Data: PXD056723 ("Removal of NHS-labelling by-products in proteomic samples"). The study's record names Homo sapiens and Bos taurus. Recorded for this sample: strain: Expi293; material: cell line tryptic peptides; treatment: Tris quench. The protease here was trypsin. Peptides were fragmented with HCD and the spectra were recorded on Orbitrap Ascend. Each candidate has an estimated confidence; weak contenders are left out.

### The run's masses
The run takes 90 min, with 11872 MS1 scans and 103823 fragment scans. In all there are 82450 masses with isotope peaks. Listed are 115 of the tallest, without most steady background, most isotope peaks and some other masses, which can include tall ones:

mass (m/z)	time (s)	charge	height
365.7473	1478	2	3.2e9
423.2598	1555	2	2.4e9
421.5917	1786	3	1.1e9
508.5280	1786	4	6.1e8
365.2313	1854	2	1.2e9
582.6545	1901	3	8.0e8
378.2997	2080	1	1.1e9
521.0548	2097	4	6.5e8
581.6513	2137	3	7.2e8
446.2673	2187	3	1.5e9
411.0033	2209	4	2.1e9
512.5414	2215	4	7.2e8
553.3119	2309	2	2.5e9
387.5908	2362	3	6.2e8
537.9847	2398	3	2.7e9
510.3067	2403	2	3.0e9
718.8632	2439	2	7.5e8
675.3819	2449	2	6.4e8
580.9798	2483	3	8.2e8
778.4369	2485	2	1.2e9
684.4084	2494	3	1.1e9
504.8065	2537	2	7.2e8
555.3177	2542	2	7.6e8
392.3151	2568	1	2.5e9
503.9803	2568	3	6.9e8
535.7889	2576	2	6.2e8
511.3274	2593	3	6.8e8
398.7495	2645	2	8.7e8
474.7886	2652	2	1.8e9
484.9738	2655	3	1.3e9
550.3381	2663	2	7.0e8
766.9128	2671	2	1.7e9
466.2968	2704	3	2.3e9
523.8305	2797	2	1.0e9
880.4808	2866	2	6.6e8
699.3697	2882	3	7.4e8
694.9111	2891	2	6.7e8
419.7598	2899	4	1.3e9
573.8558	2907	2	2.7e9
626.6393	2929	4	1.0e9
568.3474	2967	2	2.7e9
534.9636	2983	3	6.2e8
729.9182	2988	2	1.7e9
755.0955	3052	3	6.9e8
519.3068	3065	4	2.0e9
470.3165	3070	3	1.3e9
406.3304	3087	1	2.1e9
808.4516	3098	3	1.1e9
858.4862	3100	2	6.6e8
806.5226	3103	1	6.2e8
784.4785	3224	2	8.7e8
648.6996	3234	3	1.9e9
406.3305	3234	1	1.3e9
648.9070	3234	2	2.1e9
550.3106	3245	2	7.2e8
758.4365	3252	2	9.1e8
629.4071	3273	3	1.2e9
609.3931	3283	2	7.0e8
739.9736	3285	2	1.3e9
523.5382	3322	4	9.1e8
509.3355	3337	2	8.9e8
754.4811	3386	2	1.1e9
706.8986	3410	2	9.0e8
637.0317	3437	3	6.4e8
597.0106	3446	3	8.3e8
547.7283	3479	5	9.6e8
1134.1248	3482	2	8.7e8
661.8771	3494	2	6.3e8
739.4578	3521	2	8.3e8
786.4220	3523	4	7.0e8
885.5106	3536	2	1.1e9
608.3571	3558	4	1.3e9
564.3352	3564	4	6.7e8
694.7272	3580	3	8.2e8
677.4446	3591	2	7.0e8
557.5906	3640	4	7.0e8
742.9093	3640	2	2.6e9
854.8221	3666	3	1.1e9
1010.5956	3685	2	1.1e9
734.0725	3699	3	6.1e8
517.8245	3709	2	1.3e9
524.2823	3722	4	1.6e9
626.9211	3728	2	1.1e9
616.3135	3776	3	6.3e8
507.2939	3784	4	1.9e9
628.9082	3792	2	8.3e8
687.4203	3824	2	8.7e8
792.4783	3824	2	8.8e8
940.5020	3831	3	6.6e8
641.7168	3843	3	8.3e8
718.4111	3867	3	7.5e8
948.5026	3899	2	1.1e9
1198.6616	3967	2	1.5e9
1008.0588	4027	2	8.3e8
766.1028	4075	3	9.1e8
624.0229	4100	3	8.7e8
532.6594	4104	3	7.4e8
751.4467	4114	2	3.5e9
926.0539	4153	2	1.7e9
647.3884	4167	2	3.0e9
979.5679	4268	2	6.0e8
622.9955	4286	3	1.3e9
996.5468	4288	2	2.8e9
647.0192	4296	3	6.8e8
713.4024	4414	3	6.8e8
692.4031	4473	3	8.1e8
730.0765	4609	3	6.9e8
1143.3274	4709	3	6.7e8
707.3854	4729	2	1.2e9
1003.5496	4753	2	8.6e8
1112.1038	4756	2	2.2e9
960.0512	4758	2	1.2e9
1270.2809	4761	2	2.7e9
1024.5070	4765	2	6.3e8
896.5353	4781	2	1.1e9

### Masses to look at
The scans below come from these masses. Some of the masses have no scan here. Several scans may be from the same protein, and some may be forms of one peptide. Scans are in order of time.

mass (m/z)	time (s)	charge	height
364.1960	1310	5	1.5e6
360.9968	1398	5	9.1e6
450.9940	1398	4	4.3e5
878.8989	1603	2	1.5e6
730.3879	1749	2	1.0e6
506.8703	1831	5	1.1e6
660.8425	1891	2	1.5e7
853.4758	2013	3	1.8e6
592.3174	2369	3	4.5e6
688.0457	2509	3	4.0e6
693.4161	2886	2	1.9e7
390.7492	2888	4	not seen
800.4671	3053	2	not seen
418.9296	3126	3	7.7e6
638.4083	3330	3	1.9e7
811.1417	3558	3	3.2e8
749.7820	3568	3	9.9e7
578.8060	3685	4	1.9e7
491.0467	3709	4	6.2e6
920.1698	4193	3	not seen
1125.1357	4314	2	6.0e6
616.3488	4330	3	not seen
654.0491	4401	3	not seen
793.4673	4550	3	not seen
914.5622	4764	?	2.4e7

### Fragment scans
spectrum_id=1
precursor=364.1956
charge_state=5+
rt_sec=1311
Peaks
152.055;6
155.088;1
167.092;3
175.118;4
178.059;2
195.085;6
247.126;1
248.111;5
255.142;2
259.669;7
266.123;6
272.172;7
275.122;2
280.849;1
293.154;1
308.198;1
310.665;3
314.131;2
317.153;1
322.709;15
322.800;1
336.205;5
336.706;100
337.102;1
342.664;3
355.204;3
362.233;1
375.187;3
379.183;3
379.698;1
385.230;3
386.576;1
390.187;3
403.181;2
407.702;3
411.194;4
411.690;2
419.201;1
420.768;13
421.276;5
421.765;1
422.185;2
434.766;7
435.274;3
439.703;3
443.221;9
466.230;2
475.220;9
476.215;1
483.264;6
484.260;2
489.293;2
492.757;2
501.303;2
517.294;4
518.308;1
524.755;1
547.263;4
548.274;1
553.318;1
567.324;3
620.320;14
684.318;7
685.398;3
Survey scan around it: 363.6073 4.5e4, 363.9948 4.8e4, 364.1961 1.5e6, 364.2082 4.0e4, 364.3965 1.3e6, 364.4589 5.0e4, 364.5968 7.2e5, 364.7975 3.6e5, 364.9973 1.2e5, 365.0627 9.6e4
Peak annotations: int(GH-CO) at 167.092, y1 at 175.118, int(GH) at 195.085, y2-NH3 at 255.142, b2²⁺ at 259.669, int(HQ) at 266.123, y2 at 272.172, int(HH) at 275.122, b3²⁺ at 308.198, y5-CH4SO²⁺ at 310.665, y8³⁺ at 317.153, b4²⁺ at 336.706, y5²⁺ at 342.664, y3-CH4SO at 355.204, b1 at 362.233, b5²⁺ at 385.230, int(HHQ) at 403.181, y7-CH4SO²⁺ at 407.702, y6²⁺ at 411.194, y3 at 419.201, b6²⁺ at 434.766, y7²⁺ at 439.703, y8-CH4SO²⁺ at 443.221, y8²⁺ at 475.220, y4-CH4SO at 483.264, y9-CH4SO²⁺ at 492.757, b2-NH3 at 501.303, y9²⁺ at 524.755, y4 at 547.263, b9²⁺ at 567.324, y5-CH4SO at 620.320, y5 at 684.318
Candidate sequences:
1. [TMTpro]-GRPGPVAGHHQM[Oxidation]PR (confidence 0.99)
Protein: Protein transport protein Sec31A (SEC31A, O94979)

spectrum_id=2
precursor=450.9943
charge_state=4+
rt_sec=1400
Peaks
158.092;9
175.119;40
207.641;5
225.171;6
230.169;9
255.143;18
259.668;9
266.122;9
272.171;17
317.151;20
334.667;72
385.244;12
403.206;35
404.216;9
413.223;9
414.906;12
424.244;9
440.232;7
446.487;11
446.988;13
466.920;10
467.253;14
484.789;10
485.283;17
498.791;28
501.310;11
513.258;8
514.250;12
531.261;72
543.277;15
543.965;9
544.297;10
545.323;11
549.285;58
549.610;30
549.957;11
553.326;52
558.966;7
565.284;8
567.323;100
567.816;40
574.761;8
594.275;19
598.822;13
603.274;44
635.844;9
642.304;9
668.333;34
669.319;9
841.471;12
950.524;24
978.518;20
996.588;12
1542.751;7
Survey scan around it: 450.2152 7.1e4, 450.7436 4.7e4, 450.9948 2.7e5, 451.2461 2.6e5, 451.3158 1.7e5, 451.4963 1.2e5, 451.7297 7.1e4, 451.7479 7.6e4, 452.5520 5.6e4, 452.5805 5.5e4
Compared with scan 1, the neutral mass is about 15.99 Da lighter. Recurring here: that scan's b2²⁺, b9²⁺, y1 and y2. Shifted by that mass, divided by the ion's charge: that scan's y3 to 403.206, y4 to 531.261, y5 to 668.333, y5²⁺ to 334.667.
Peak annotations: y1-NH3 at 158.092, y1 at 175.119, y2-NH3 at 255.143, b2²⁺ at 259.668, int(HQ) at 266.122, y2 at 272.171, y5²⁺ at 334.667, y3 at 403.206, b10³⁺ at 424.244, parent-H2O⁴⁺ at 446.487, b11³⁺ at 466.920, b11³⁺ 13C at 467.253, b8²⁺ at 498.791, b2-NH3 at 501.310, y4-H2O at 513.258, y4-NH3 at 514.250, y4 at 531.261, y10²⁺ at 565.284, b9²⁺ at 567.323, b10²⁺ at 635.844, y5 at 668.333, b8 at 996.588
Candidate sequences:
1. [TMTpro]-GRPGPVAGHHQMPR (confidence 0.99)
Protein: Protein transport protein Sec31A (SEC31A, O94979)

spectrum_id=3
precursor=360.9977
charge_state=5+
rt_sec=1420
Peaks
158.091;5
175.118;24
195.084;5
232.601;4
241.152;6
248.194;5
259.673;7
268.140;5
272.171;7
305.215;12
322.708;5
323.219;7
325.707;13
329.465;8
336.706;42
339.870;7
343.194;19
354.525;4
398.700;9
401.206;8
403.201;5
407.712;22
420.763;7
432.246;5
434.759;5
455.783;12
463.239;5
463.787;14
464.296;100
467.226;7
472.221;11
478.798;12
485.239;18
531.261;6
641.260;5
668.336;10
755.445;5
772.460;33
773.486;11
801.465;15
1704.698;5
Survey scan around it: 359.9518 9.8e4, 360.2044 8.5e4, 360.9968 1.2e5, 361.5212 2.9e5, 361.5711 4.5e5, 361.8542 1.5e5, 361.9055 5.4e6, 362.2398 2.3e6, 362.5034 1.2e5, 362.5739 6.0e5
Same neutral mass as scan 2, at another charge and at about the same time. The peaks in common include that scan's b2²⁺, y1, y2, y4 and y5.
Peak annotations: y1-NH3 at 158.091, y1 at 175.118, b2²⁺ at 259.673, y2 at 272.171, whole tag at 305.215, b4²⁺ at 336.706, y6²⁺ at 403.201, y8²⁺ at 467.226, y4 at 531.261, y5 at 668.336
Candidate sequences:
1. [TMTpro]-GRPGPVAGHHQMPR (confidence 0.99)
Protein: Protein transport protein Sec31A (SEC31A, O94979)

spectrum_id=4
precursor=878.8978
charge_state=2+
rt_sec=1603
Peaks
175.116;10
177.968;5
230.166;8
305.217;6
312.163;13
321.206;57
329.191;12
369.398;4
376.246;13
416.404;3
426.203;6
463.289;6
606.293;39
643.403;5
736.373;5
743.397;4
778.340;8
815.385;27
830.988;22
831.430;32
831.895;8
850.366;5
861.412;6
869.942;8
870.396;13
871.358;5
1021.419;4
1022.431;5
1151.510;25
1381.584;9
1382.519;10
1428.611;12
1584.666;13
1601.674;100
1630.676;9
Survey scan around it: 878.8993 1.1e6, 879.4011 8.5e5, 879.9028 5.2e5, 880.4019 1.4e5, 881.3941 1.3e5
Peak annotations: y1 at 175.116, y3-NH3 at 312.163, y3 at 329.191, b1 at 376.246, y4-NH3 at 426.203, b2 at 463.289, y5 at 606.293, b5 at 736.373, y7 at 778.340, parent-NH3²⁺ at 870.396, y9 at 1021.419, y9 13C at 1022.431, b9 at 1151.510, y13 at 1381.584, b11 at 1428.611
Candidate sequences:
1. [TMTpro]-ASGSENEGDYNPGR (confidence 0.99)
Protein: DNA topoisomerase 2-beta (TOP2B, Q02880)

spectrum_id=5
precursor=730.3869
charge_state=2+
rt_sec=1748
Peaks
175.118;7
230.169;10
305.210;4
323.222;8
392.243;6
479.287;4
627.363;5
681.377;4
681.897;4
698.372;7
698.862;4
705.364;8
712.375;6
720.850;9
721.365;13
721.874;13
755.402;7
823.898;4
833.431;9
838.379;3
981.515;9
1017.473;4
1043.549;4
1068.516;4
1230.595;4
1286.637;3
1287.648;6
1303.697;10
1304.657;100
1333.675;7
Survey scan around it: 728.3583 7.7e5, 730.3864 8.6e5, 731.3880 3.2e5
Peak annotations: y1 at 175.118, whole tag at 305.210, b1 at 392.243, b2 at 479.287, y6 at 627.363, b4 at 705.364, parent-NH3²⁺ at 721.874, y7 at 755.402, b5 at 833.431, y9 at 981.515, b7 at 1043.549, y10 at 1068.516
Candidate sequences:
1. [TMTpro]-SSPEQPIGQGR (confidence 0.99)
Protein: Integrator complex subunit 1 (INTS1, Q8N201)

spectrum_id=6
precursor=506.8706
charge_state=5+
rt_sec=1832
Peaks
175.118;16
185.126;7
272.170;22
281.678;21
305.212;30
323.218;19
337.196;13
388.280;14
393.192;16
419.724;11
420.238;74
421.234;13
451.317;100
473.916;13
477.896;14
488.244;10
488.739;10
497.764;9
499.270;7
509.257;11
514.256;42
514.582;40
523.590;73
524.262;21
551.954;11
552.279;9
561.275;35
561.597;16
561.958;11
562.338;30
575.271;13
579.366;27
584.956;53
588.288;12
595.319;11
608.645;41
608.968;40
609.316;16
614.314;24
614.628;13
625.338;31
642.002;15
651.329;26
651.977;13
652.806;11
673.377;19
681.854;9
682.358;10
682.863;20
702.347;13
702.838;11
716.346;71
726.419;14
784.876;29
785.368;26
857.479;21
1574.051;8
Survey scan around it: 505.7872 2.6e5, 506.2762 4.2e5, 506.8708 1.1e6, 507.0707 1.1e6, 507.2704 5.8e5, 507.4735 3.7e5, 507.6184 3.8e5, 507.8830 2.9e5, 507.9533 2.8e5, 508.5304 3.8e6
Peak annotations: int(IA) at 185.126, y2-NH3²⁺ at 281.678, whole tag at 305.212, b4²⁺ at 419.724, b1 at 420.238, y1 at 451.317, b9³⁺ at 477.896, b5²⁺ at 488.244, b10³⁺ at 523.590, b11³⁺ at 561.275, y2-NH3 at 562.338, y2 at 579.366, b12³⁺ at 584.956, b7²⁺ at 588.288, b13³⁺ at 608.645, b14³⁺ at 651.329, b9²⁺ at 716.346, b10²⁺ at 784.876
Candidate sequences:
1. [TMTpro]-DFRDHAEQQHIAAQQK[TMTpro] (confidence 0.99)
Protein: SOSS complex subunit C (INIP, Q9NRY2)

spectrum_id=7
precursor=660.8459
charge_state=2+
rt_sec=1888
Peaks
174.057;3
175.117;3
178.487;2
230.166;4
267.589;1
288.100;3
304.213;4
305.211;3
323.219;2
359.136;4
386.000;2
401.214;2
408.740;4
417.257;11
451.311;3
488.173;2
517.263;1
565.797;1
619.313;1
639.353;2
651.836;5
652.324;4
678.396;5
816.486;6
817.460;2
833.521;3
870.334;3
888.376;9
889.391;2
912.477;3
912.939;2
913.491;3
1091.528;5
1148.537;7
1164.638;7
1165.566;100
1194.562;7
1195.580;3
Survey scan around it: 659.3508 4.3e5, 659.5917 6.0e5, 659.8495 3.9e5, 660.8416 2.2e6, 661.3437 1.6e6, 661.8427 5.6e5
Peak annotations: b1 at 174.057, b2 at 288.100, whole tag at 305.211, b3 at 359.136, y4-NH3²⁺ at 408.740, y4²⁺ at 417.257, y1 at 451.311, b4 at 488.173, y7-NH3²⁺ at 565.797, parent-H2O²⁺ at 651.836, parent-NH3²⁺ at 652.324, y4-NH3 at 816.486, y4 at 833.521
Candidate sequences:
1. [Acetyl]-MNAEPERK[TMTpro] (confidence 0.99)
Protein: Biliverdin reductase A (BLVRA, P53004)

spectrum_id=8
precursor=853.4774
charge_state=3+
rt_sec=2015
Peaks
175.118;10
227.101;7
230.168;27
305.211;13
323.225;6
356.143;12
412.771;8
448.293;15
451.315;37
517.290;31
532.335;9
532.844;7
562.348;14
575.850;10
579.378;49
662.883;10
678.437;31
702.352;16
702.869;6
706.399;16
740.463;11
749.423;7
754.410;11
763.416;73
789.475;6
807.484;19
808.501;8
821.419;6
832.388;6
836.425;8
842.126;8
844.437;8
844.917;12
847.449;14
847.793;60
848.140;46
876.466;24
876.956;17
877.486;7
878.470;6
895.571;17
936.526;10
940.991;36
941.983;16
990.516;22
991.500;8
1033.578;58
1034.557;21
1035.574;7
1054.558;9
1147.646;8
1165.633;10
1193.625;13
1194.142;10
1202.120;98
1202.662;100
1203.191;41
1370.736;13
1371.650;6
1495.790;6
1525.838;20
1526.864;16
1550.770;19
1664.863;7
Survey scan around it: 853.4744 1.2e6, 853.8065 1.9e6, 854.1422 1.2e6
Peak annotations: int(PE) at 227.101, whole tag at 305.211, int(PEE) at 356.143, b2²⁺ at 412.771, b3²⁺ at 448.293, y1 at 451.315, y6²⁺ at 517.290, b5²⁺ at 532.335, y2-NH3 at 562.348, b6²⁺ at 575.850, y2 at 579.378, b8²⁺ at 662.883, y3 at 678.437, b9²⁺ at 706.399, b10-H2O²⁺ at 754.410, b10²⁺ at 763.416, y4-H2O at 789.475, y4 at 807.484, parent-NH3³⁺ at 847.793, b12²⁺ at 876.466, b3 at 895.571, y5 at 936.526, b13²⁺ at 940.991, b14²⁺ at 990.516, y6 at 1033.578, b15²⁺ at 1054.558, b10 at 1525.838
Candidate sequences:
1. [TMTpro]-SK[TMTpro]APASSSSNPEEVQK[TMTpro] (confidence 0.99)
Protein: Kanadaptin (SLC4A1AP, Q9BWU0)

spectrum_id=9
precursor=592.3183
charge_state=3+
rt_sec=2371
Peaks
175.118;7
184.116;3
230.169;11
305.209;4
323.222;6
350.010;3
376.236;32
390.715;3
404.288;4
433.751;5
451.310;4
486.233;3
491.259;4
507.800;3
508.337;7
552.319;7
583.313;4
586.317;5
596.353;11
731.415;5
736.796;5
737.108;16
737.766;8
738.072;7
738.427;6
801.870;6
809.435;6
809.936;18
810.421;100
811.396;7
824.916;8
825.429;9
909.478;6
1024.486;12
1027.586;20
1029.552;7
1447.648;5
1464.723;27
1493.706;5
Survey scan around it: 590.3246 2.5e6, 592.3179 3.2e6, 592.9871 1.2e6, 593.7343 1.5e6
Peak annotations: whole tag at 305.209, y4²⁺ at 376.236, b1 at 404.288, y5²⁺ at 433.751, y1 at 451.310, y6²⁺ at 491.259, y2 at 508.337, parent-H2O³⁺ at 586.317, b5 at 909.478, b6 at 1024.486
Candidate sequences:
1. [TMTpro]-VNFEDDSRGK[TMTpro] (confidence 0.99)
Protein: Protein transport protein Sec31A (SEC31A, O94979)

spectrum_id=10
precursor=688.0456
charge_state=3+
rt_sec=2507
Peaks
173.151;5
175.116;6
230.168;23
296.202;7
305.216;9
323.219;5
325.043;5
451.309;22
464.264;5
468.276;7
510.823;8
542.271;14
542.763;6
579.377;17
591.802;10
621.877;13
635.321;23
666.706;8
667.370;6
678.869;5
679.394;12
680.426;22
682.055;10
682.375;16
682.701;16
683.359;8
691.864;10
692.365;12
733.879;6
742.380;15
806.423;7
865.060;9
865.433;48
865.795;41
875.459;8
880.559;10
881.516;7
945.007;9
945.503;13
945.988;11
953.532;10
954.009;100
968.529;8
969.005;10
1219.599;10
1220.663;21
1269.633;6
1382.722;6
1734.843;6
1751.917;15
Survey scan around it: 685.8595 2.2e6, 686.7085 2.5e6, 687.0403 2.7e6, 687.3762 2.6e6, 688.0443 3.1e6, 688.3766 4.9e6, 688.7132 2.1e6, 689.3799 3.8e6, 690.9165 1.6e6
Peak annotations: whole tag at 305.216, b6²⁺ at 542.271, y2 at 579.377, b7²⁺ at 591.802, b8²⁺ at 635.321, y3 at 680.426, parent-H2O³⁺ at 682.055, parent-NH3³⁺ at 682.375, b9-NH3²⁺ at 683.359, b9²⁺ at 691.864, b9²⁺ 13C at 692.365, b10-NH3²⁺ at 733.879, b10²⁺ at 742.380, b11²⁺ at 806.423, b8 at 1269.633, b9 at 1382.722
Candidate sequences:
1. [TMTpro]-NRESYEVSLTQK[TMTpro] (confidence 0.99)
Protein: OCIA domain-containing protein 1 (OCIAD1, Q9NX40)

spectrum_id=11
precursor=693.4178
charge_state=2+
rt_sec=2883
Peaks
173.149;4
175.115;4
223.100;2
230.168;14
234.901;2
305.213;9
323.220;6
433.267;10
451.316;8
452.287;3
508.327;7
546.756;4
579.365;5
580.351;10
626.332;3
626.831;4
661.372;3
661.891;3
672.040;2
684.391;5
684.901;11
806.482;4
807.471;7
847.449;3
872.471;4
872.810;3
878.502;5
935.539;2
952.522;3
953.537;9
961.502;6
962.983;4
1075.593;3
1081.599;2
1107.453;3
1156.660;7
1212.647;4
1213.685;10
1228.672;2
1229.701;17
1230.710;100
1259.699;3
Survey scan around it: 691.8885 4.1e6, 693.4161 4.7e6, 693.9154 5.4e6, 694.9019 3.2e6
Peak annotations: whole tag at 305.213, b1 at 433.267, y1 at 451.316, b2 at 580.351, parent-NH3²⁺ at 684.901, b4 at 807.471, b5 at 878.502, b6 at 935.539
Candidate sequences:
1. [TMTpro]-QFLNAGK[TMTpro] (confidence 0.95)
Protein: Biliverdin reductase A (BLVRA, P53004)

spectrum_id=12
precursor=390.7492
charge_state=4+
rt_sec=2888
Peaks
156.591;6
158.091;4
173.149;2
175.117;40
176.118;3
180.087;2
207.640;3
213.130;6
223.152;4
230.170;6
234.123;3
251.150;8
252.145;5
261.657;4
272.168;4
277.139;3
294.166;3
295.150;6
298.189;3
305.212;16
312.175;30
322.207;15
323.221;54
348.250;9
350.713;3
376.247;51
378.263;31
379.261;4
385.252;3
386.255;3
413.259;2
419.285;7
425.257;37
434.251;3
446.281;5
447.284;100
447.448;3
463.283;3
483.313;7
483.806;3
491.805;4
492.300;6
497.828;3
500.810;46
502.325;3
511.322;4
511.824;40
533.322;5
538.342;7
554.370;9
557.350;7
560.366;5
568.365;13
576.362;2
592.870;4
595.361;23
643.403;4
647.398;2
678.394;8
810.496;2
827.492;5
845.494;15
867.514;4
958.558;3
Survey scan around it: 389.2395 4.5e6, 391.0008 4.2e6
Peak annotations: y2²⁺ at 156.591, y1-NH3 at 158.091, y1 at 175.117, y1 13C at 176.118, y3²⁺ at 213.130, y2-H2O at 294.166, y2-NH3 at 295.150, whole tag at 305.212, y2 at 312.175, y3 at 425.257, b3²⁺ at 483.313, b4²⁺ at 511.824, y4 at 538.342, b5²⁺ at 568.365, y5 at 595.361
Candidate sequences:
1. [TMTpro]-K[TMTpro]LDGLIHR (confidence 0.95)
Protein: Integrator complex subunit 1 (INTS1, Q8N201)

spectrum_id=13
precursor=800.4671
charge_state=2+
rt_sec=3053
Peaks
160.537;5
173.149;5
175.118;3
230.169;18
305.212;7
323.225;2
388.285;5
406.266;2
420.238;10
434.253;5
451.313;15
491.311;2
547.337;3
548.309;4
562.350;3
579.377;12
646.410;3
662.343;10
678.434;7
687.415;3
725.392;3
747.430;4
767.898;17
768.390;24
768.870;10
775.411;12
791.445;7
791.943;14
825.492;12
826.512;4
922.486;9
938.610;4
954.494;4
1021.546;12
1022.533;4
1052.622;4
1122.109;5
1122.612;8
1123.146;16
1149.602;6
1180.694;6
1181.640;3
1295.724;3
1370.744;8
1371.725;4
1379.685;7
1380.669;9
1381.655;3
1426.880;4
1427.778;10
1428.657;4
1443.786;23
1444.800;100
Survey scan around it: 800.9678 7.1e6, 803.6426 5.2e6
Peak annotations: whole tag at 305.212, b1 at 420.238, y1 at 451.313, b2 at 548.309, y2-NH3 at 562.350, y2 at 579.377, b3 at 662.343, y3 at 678.434, a4 at 747.430, b4 at 775.411, parent-H2O²⁺ at 791.445, parent-NH3²⁺ at 791.943, y4 at 825.492, b5 at 922.486, y5 at 938.610, b6 at 1021.546, y6 at 1052.622, b7 at 1149.602, y7 at 1180.694
Candidate sequences:
1. [TMTpro]-DQNIFVQK[TMTpro] (confidence 0.99)
Protein: Biliverdin reductase A (BLVRA, P53004)

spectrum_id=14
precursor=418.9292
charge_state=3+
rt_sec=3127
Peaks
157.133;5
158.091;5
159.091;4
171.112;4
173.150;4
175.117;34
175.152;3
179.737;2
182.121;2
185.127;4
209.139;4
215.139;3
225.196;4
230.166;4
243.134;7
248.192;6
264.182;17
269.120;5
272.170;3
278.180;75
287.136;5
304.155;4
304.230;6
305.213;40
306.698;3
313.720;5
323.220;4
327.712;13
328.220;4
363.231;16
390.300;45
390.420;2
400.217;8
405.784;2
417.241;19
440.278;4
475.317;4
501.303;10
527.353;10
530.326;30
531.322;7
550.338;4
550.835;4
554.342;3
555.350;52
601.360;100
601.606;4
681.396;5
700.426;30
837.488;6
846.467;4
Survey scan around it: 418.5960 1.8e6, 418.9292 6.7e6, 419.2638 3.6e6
Peak annotations: int(AI-CO) at 157.133, y1-NH3 at 158.091, int(VA) at 171.112, y1 at 175.117, int(AI) at 185.127, b2²⁺ at 278.180, y2-NH3 at 287.136, y2 at 304.155, whole tag at 305.213, b3²⁺ at 327.712, b4²⁺ at 363.231, a1 at 390.300, y3-NH3 at 400.217, y3 at 417.241, a2 at 527.353, y4 at 530.326, b2 at 555.350, y5 at 601.360, y6 at 700.426, y7 at 837.488
Candidate sequences:
1. [TMTpro]-LHVAILER (confidence 0.99)
Protein: Plectin (PLEC, Q15149)

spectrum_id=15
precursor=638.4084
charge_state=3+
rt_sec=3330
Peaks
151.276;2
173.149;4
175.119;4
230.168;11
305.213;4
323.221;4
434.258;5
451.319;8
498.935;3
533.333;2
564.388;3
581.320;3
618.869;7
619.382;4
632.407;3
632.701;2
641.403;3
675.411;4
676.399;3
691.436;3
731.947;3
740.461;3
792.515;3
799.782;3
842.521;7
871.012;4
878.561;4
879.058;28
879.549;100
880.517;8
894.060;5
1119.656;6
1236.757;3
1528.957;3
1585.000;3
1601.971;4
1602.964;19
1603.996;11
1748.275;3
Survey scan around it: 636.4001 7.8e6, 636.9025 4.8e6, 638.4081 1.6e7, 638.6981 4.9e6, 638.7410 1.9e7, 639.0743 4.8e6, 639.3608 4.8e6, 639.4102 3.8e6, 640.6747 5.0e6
Peak annotations: whole tag at 305.213, b1 at 434.258, y1 at 451.319, b2 at 533.333, b6²⁺ at 618.869, parent-H2O³⁺ at 632.407, b7²⁺ at 675.411, b8²⁺ at 731.947, y4 at 792.515, b6 at 1236.757
Candidate sequences:
1. [TMTpro]-EVVGK[TMTpro]DLLK[TMTpro] (confidence 0.90)
Protein: Biliverdin reductase A (BLVRA, P53004)

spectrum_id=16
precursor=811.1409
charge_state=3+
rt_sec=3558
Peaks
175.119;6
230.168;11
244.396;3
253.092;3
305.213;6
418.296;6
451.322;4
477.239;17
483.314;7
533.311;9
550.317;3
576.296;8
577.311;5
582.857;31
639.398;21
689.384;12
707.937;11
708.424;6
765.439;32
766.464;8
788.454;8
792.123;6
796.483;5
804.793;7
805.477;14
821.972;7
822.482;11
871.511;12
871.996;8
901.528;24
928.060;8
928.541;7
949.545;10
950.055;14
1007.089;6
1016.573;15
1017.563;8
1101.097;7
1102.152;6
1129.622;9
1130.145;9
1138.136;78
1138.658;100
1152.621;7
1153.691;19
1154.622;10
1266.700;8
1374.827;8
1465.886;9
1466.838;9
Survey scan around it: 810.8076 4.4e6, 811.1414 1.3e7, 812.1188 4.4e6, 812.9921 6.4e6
Peak annotations: none
Candidate sequences: unidentified

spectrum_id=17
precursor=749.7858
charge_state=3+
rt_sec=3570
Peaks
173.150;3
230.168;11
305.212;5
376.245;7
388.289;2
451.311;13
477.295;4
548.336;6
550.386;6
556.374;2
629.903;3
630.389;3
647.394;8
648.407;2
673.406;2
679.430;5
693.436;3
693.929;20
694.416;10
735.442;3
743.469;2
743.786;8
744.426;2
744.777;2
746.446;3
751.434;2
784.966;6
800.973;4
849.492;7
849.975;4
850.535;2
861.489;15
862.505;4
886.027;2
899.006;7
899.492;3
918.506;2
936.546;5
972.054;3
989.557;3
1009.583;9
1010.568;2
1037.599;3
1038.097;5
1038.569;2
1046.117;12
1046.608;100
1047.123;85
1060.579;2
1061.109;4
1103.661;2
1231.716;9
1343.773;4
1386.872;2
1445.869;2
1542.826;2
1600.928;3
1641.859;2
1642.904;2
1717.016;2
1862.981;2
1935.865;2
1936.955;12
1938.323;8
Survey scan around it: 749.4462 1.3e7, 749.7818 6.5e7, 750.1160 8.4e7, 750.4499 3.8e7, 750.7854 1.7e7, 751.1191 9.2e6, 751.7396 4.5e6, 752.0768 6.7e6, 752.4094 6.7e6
Peak annotations: whole tag at 305.212, b1 at 376.245, y1 at 451.311, b2 at 477.295, b3 at 548.336, y2 at 550.386, y4²⁺ at 556.374, y5²⁺ at 629.903, b4 at 647.394, y3 at 679.430, y7²⁺ at 693.929, parent-H2O³⁺ at 743.786, y8²⁺ at 751.434, b10²⁺ at 784.966, y9²⁺ at 800.973, b11²⁺ at 849.492, b6 at 861.489, y11²⁺ at 886.027, b12²⁺ at 899.006, b7 at 918.506, y12²⁺ at 936.546, b8 at 989.557, y7 at 1386.872, y9 at 1600.928
Candidate sequences:
1. [TMTpro]-ATAVVDGAFK[TMTpro]EVK[TMTpro] (confidence 0.99)
Protein: Peroxiredoxin-2 (PRDX2, P32119)

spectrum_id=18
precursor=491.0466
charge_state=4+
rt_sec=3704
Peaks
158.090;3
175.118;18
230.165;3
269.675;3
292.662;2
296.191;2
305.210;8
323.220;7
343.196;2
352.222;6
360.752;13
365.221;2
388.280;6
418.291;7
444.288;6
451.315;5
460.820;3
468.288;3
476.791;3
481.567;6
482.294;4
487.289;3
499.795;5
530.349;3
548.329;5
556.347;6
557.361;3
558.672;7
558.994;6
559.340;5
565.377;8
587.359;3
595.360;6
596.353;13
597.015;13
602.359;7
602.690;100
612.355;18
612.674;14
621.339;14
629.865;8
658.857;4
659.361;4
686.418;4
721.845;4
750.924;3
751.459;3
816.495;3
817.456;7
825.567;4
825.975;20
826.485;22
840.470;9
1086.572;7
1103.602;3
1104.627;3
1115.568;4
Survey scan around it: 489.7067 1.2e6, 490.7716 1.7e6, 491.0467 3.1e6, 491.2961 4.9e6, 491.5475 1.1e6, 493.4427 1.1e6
Peak annotations: y1-NH3 at 158.090, y1 at 175.118, whole tag at 305.210, b3²⁺ at 352.222, y3²⁺ at 360.752, b5²⁺ at 482.294, y5²⁺ at 499.795, y6²⁺ at 556.347, b2-NH3 at 557.361, b8³⁺ at 558.672, b9³⁺ at 596.353, b7²⁺ at 621.339, y7²⁺ at 629.865, b3-NH3 at 686.418, y9²⁺ at 750.924
Candidate sequences:
1. [TMTpro]-RLEFLYDK[TMTpro]LR (confidence 0.99)
Protein: Protein transport protein Sec31A (SEC31A, O94979)

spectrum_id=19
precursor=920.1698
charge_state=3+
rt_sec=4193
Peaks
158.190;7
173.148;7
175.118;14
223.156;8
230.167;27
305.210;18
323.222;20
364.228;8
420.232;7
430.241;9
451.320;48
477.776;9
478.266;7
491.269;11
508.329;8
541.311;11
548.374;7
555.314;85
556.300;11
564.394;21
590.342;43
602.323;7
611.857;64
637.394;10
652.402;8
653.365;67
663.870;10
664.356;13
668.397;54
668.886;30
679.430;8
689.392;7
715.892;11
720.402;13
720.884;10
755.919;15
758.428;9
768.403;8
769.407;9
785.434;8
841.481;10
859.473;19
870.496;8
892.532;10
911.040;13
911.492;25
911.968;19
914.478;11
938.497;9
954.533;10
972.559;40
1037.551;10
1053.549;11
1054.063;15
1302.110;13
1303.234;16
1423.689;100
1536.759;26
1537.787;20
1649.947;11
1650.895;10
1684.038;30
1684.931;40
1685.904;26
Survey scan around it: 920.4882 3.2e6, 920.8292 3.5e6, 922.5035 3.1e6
Peak annotations: y1 at 175.118, whole tag at 305.210, int(LHL) at 364.228, b1 at 420.232, b2 at 491.269, b8²⁺ at 555.314, b3 at 590.342, b9²⁺ at 611.857, y7 at 653.365, b10²⁺ at 668.397, b5 at 758.428, y8 at 768.403, b6-H2O at 841.481, b6 at 859.473, parent-NH3³⁺ at 914.478, y10 at 938.497, b7-H2O at 954.533, b7 at 972.559, y11 at 1037.551, b17²⁺ at 1053.549, y14 at 1423.689, y15 at 1536.759
Candidate sequences:
1. [TMTpro]-DAVPATLHLLPC[Carbamidomethyl]EVAVDGPAPVGR (confidence 0.90)
Protein: Ribonuclease H2 subunit C (RNASEH2C, Q8TDP1)

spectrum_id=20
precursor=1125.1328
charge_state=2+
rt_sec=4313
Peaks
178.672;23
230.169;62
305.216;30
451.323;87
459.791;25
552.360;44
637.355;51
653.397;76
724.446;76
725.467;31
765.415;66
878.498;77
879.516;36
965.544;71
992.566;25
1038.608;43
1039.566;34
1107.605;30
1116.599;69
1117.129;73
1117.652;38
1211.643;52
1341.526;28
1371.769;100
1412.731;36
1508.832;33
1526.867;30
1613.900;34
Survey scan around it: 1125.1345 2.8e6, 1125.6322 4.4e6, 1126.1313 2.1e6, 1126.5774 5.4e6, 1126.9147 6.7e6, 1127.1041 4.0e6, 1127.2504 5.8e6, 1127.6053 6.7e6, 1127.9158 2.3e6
Peak annotations: y1 at 451.323, y2 at 552.360, b3 at 637.355, y3 at 653.397, y4 at 724.446, b4 at 765.415, b5 at 878.498, b6 at 965.544, y7 at 1038.608, parent-NH3²⁺ at 1116.599, b8 at 1211.643, y10 at 1371.769, b10 at 1412.731
Candidate sequences:
1. [TMTpro]-GFQQISFVNSIATTK[TMTpro] (confidence 0.99)
Protein: DNA topoisomerase 2-beta (TOP2B, Q02880)

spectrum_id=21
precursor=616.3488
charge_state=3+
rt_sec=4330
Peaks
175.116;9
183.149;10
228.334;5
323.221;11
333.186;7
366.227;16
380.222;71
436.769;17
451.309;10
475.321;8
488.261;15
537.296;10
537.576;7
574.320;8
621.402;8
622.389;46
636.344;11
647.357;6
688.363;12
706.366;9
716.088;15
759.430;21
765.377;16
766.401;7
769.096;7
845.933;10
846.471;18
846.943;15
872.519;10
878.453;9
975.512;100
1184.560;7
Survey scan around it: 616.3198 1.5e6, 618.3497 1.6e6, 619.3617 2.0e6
Peak annotations: y1 at 175.116, b4²⁺ at 380.222, b5²⁺ at 436.769, b2 at 475.321, y8²⁺ at 488.261, b3 at 622.389, y5 at 636.344, y12-H2O²⁺ at 706.366, b4 at 759.430, y6 at 765.377, b5 at 872.519, y7 at 878.453, y8 at 975.512
Candidate sequences:
1. [TMTpro]-LGFHLPLEVAYQR (confidence 0.95)
Protein: Plectin (PLEC, Q15149)

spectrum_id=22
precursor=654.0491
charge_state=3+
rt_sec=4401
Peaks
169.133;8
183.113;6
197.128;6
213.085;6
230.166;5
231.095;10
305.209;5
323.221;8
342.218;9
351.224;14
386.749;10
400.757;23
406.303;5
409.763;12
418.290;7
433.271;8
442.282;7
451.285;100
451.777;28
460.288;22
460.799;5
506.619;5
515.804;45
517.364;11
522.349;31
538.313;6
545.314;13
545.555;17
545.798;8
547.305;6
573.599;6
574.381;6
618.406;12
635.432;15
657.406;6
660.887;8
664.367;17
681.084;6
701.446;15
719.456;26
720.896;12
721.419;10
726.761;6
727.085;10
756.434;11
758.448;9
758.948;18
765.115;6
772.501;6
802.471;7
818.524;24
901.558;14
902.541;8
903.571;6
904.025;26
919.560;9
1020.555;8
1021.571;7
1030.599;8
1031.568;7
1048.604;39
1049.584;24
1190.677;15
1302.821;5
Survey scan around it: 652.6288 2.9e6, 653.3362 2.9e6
Peak annotations: none
Candidate sequences: no confident match

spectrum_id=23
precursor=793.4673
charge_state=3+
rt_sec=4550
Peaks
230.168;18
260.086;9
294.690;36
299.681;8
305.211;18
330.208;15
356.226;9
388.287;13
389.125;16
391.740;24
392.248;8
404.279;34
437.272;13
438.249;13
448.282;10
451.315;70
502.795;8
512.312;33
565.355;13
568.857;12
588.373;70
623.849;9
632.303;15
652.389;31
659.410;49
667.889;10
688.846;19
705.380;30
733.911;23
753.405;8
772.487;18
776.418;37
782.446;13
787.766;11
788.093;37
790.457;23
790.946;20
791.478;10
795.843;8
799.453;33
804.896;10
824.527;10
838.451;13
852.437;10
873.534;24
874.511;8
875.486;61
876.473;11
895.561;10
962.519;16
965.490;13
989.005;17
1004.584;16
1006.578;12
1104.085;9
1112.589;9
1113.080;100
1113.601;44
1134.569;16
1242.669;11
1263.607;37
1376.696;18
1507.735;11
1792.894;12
Peak annotations: none
Candidate sequences: no confident match

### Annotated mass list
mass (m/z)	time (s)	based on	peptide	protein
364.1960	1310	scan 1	[TMTpro]-GRPGPVAGHHQM[Oxidation]PR	SEC31A
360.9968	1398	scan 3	[TMTpro]-GRPGPVAGHHQMPR	SEC31A
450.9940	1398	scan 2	[TMTpro]-GRPGPVAGHHQMPR	SEC31A
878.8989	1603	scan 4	[TMTpro]-ASGSENEGDYNPGR	TOP2B
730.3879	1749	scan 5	[TMTpro]-SSPEQPIGQGR	INTS1
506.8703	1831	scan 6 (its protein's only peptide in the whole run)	[TMTpro]-DFRDHAEQQHIAAQQK[TMTpro]	INIP (rests on one peptide)
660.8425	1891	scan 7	[Acetyl]-MNAEPERK[TMTpro]	BLVRA
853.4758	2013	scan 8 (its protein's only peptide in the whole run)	[TMTpro]-SK[TMTpro]APASSSSNPEEVQK[TMTpro]	SLC4A1AP (rests on one peptide)
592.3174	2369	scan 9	[TMTpro]-VNFEDDSRGK[TMTpro]	SEC31A
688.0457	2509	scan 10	[TMTpro]-NRESYEVSLTQK[TMTpro]	OCIAD1
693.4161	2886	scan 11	[TMTpro]-QFLNAGK[TMTpro]	BLVRA
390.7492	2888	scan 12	[TMTpro]-K[TMTpro]LDGLIHR	INTS1
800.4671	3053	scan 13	[TMTpro]-DQNIFVQK[TMTpro]	BLVRA
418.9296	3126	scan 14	[TMTpro]-LHVAILER	PLEC
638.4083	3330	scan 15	[TMTpro]-EVVGK[TMTpro]DLLK[TMTpro]	BLVRA
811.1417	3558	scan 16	unlabelled	-
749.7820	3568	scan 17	[TMTpro]-ATAVVDGAFK[TMTpro]EVK[TMTpro]	PRDX2
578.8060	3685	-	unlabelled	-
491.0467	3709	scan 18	[TMTpro]-RLEFLYDK[TMTpro]LR	SEC31A
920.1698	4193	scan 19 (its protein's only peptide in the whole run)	[TMTpro]-DAVPATLHLLPC[Carbamidomethyl]EVAVDGPAPVGR	RNASEH2C (rests on one peptide)
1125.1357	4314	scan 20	[TMTpro]-GFQQISFVNSIATTK[TMTpro]	TOP2B
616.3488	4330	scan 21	[TMTpro]-LGFHLPLEVAYQR	PLEC
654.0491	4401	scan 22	unlabelled	-
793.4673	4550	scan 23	unlabelled	-
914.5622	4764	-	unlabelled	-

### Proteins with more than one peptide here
- Scans 1, 2, 3, 9 and 18: 3 peptides of Protein transport protein Sec31A (SEC31A, O94979). These scans cover residues 479-488, 812-825 and 1149-1158 of its 1220 residues.
- Scans 4 and 20: 2 peptides of DNA topoisomerase 2-beta (TOP2B, Q02880). These scans cover residues 328-342 and 1549-1562 of its 1626 residues.
- Scans 5 and 12: 2 peptides of Integrator complex subunit 1 (INTS1, Q8N201). These scans cover residues 1326-1336 and 1834-1841 of its 2190 residues.
- Scans 7, 11, 13 and 15: 4 peptides of Biliverdin reductase A (BLVRA, P53004). These scans cover residues 1-8, 86-92, 139-147 and 254-261 of its 296 residues.
- Scans 14 and 21: 2 peptides of Plectin (PLEC, Q15149). These scans cover residues 510-517 and 3951-3963 of its 4684 residues.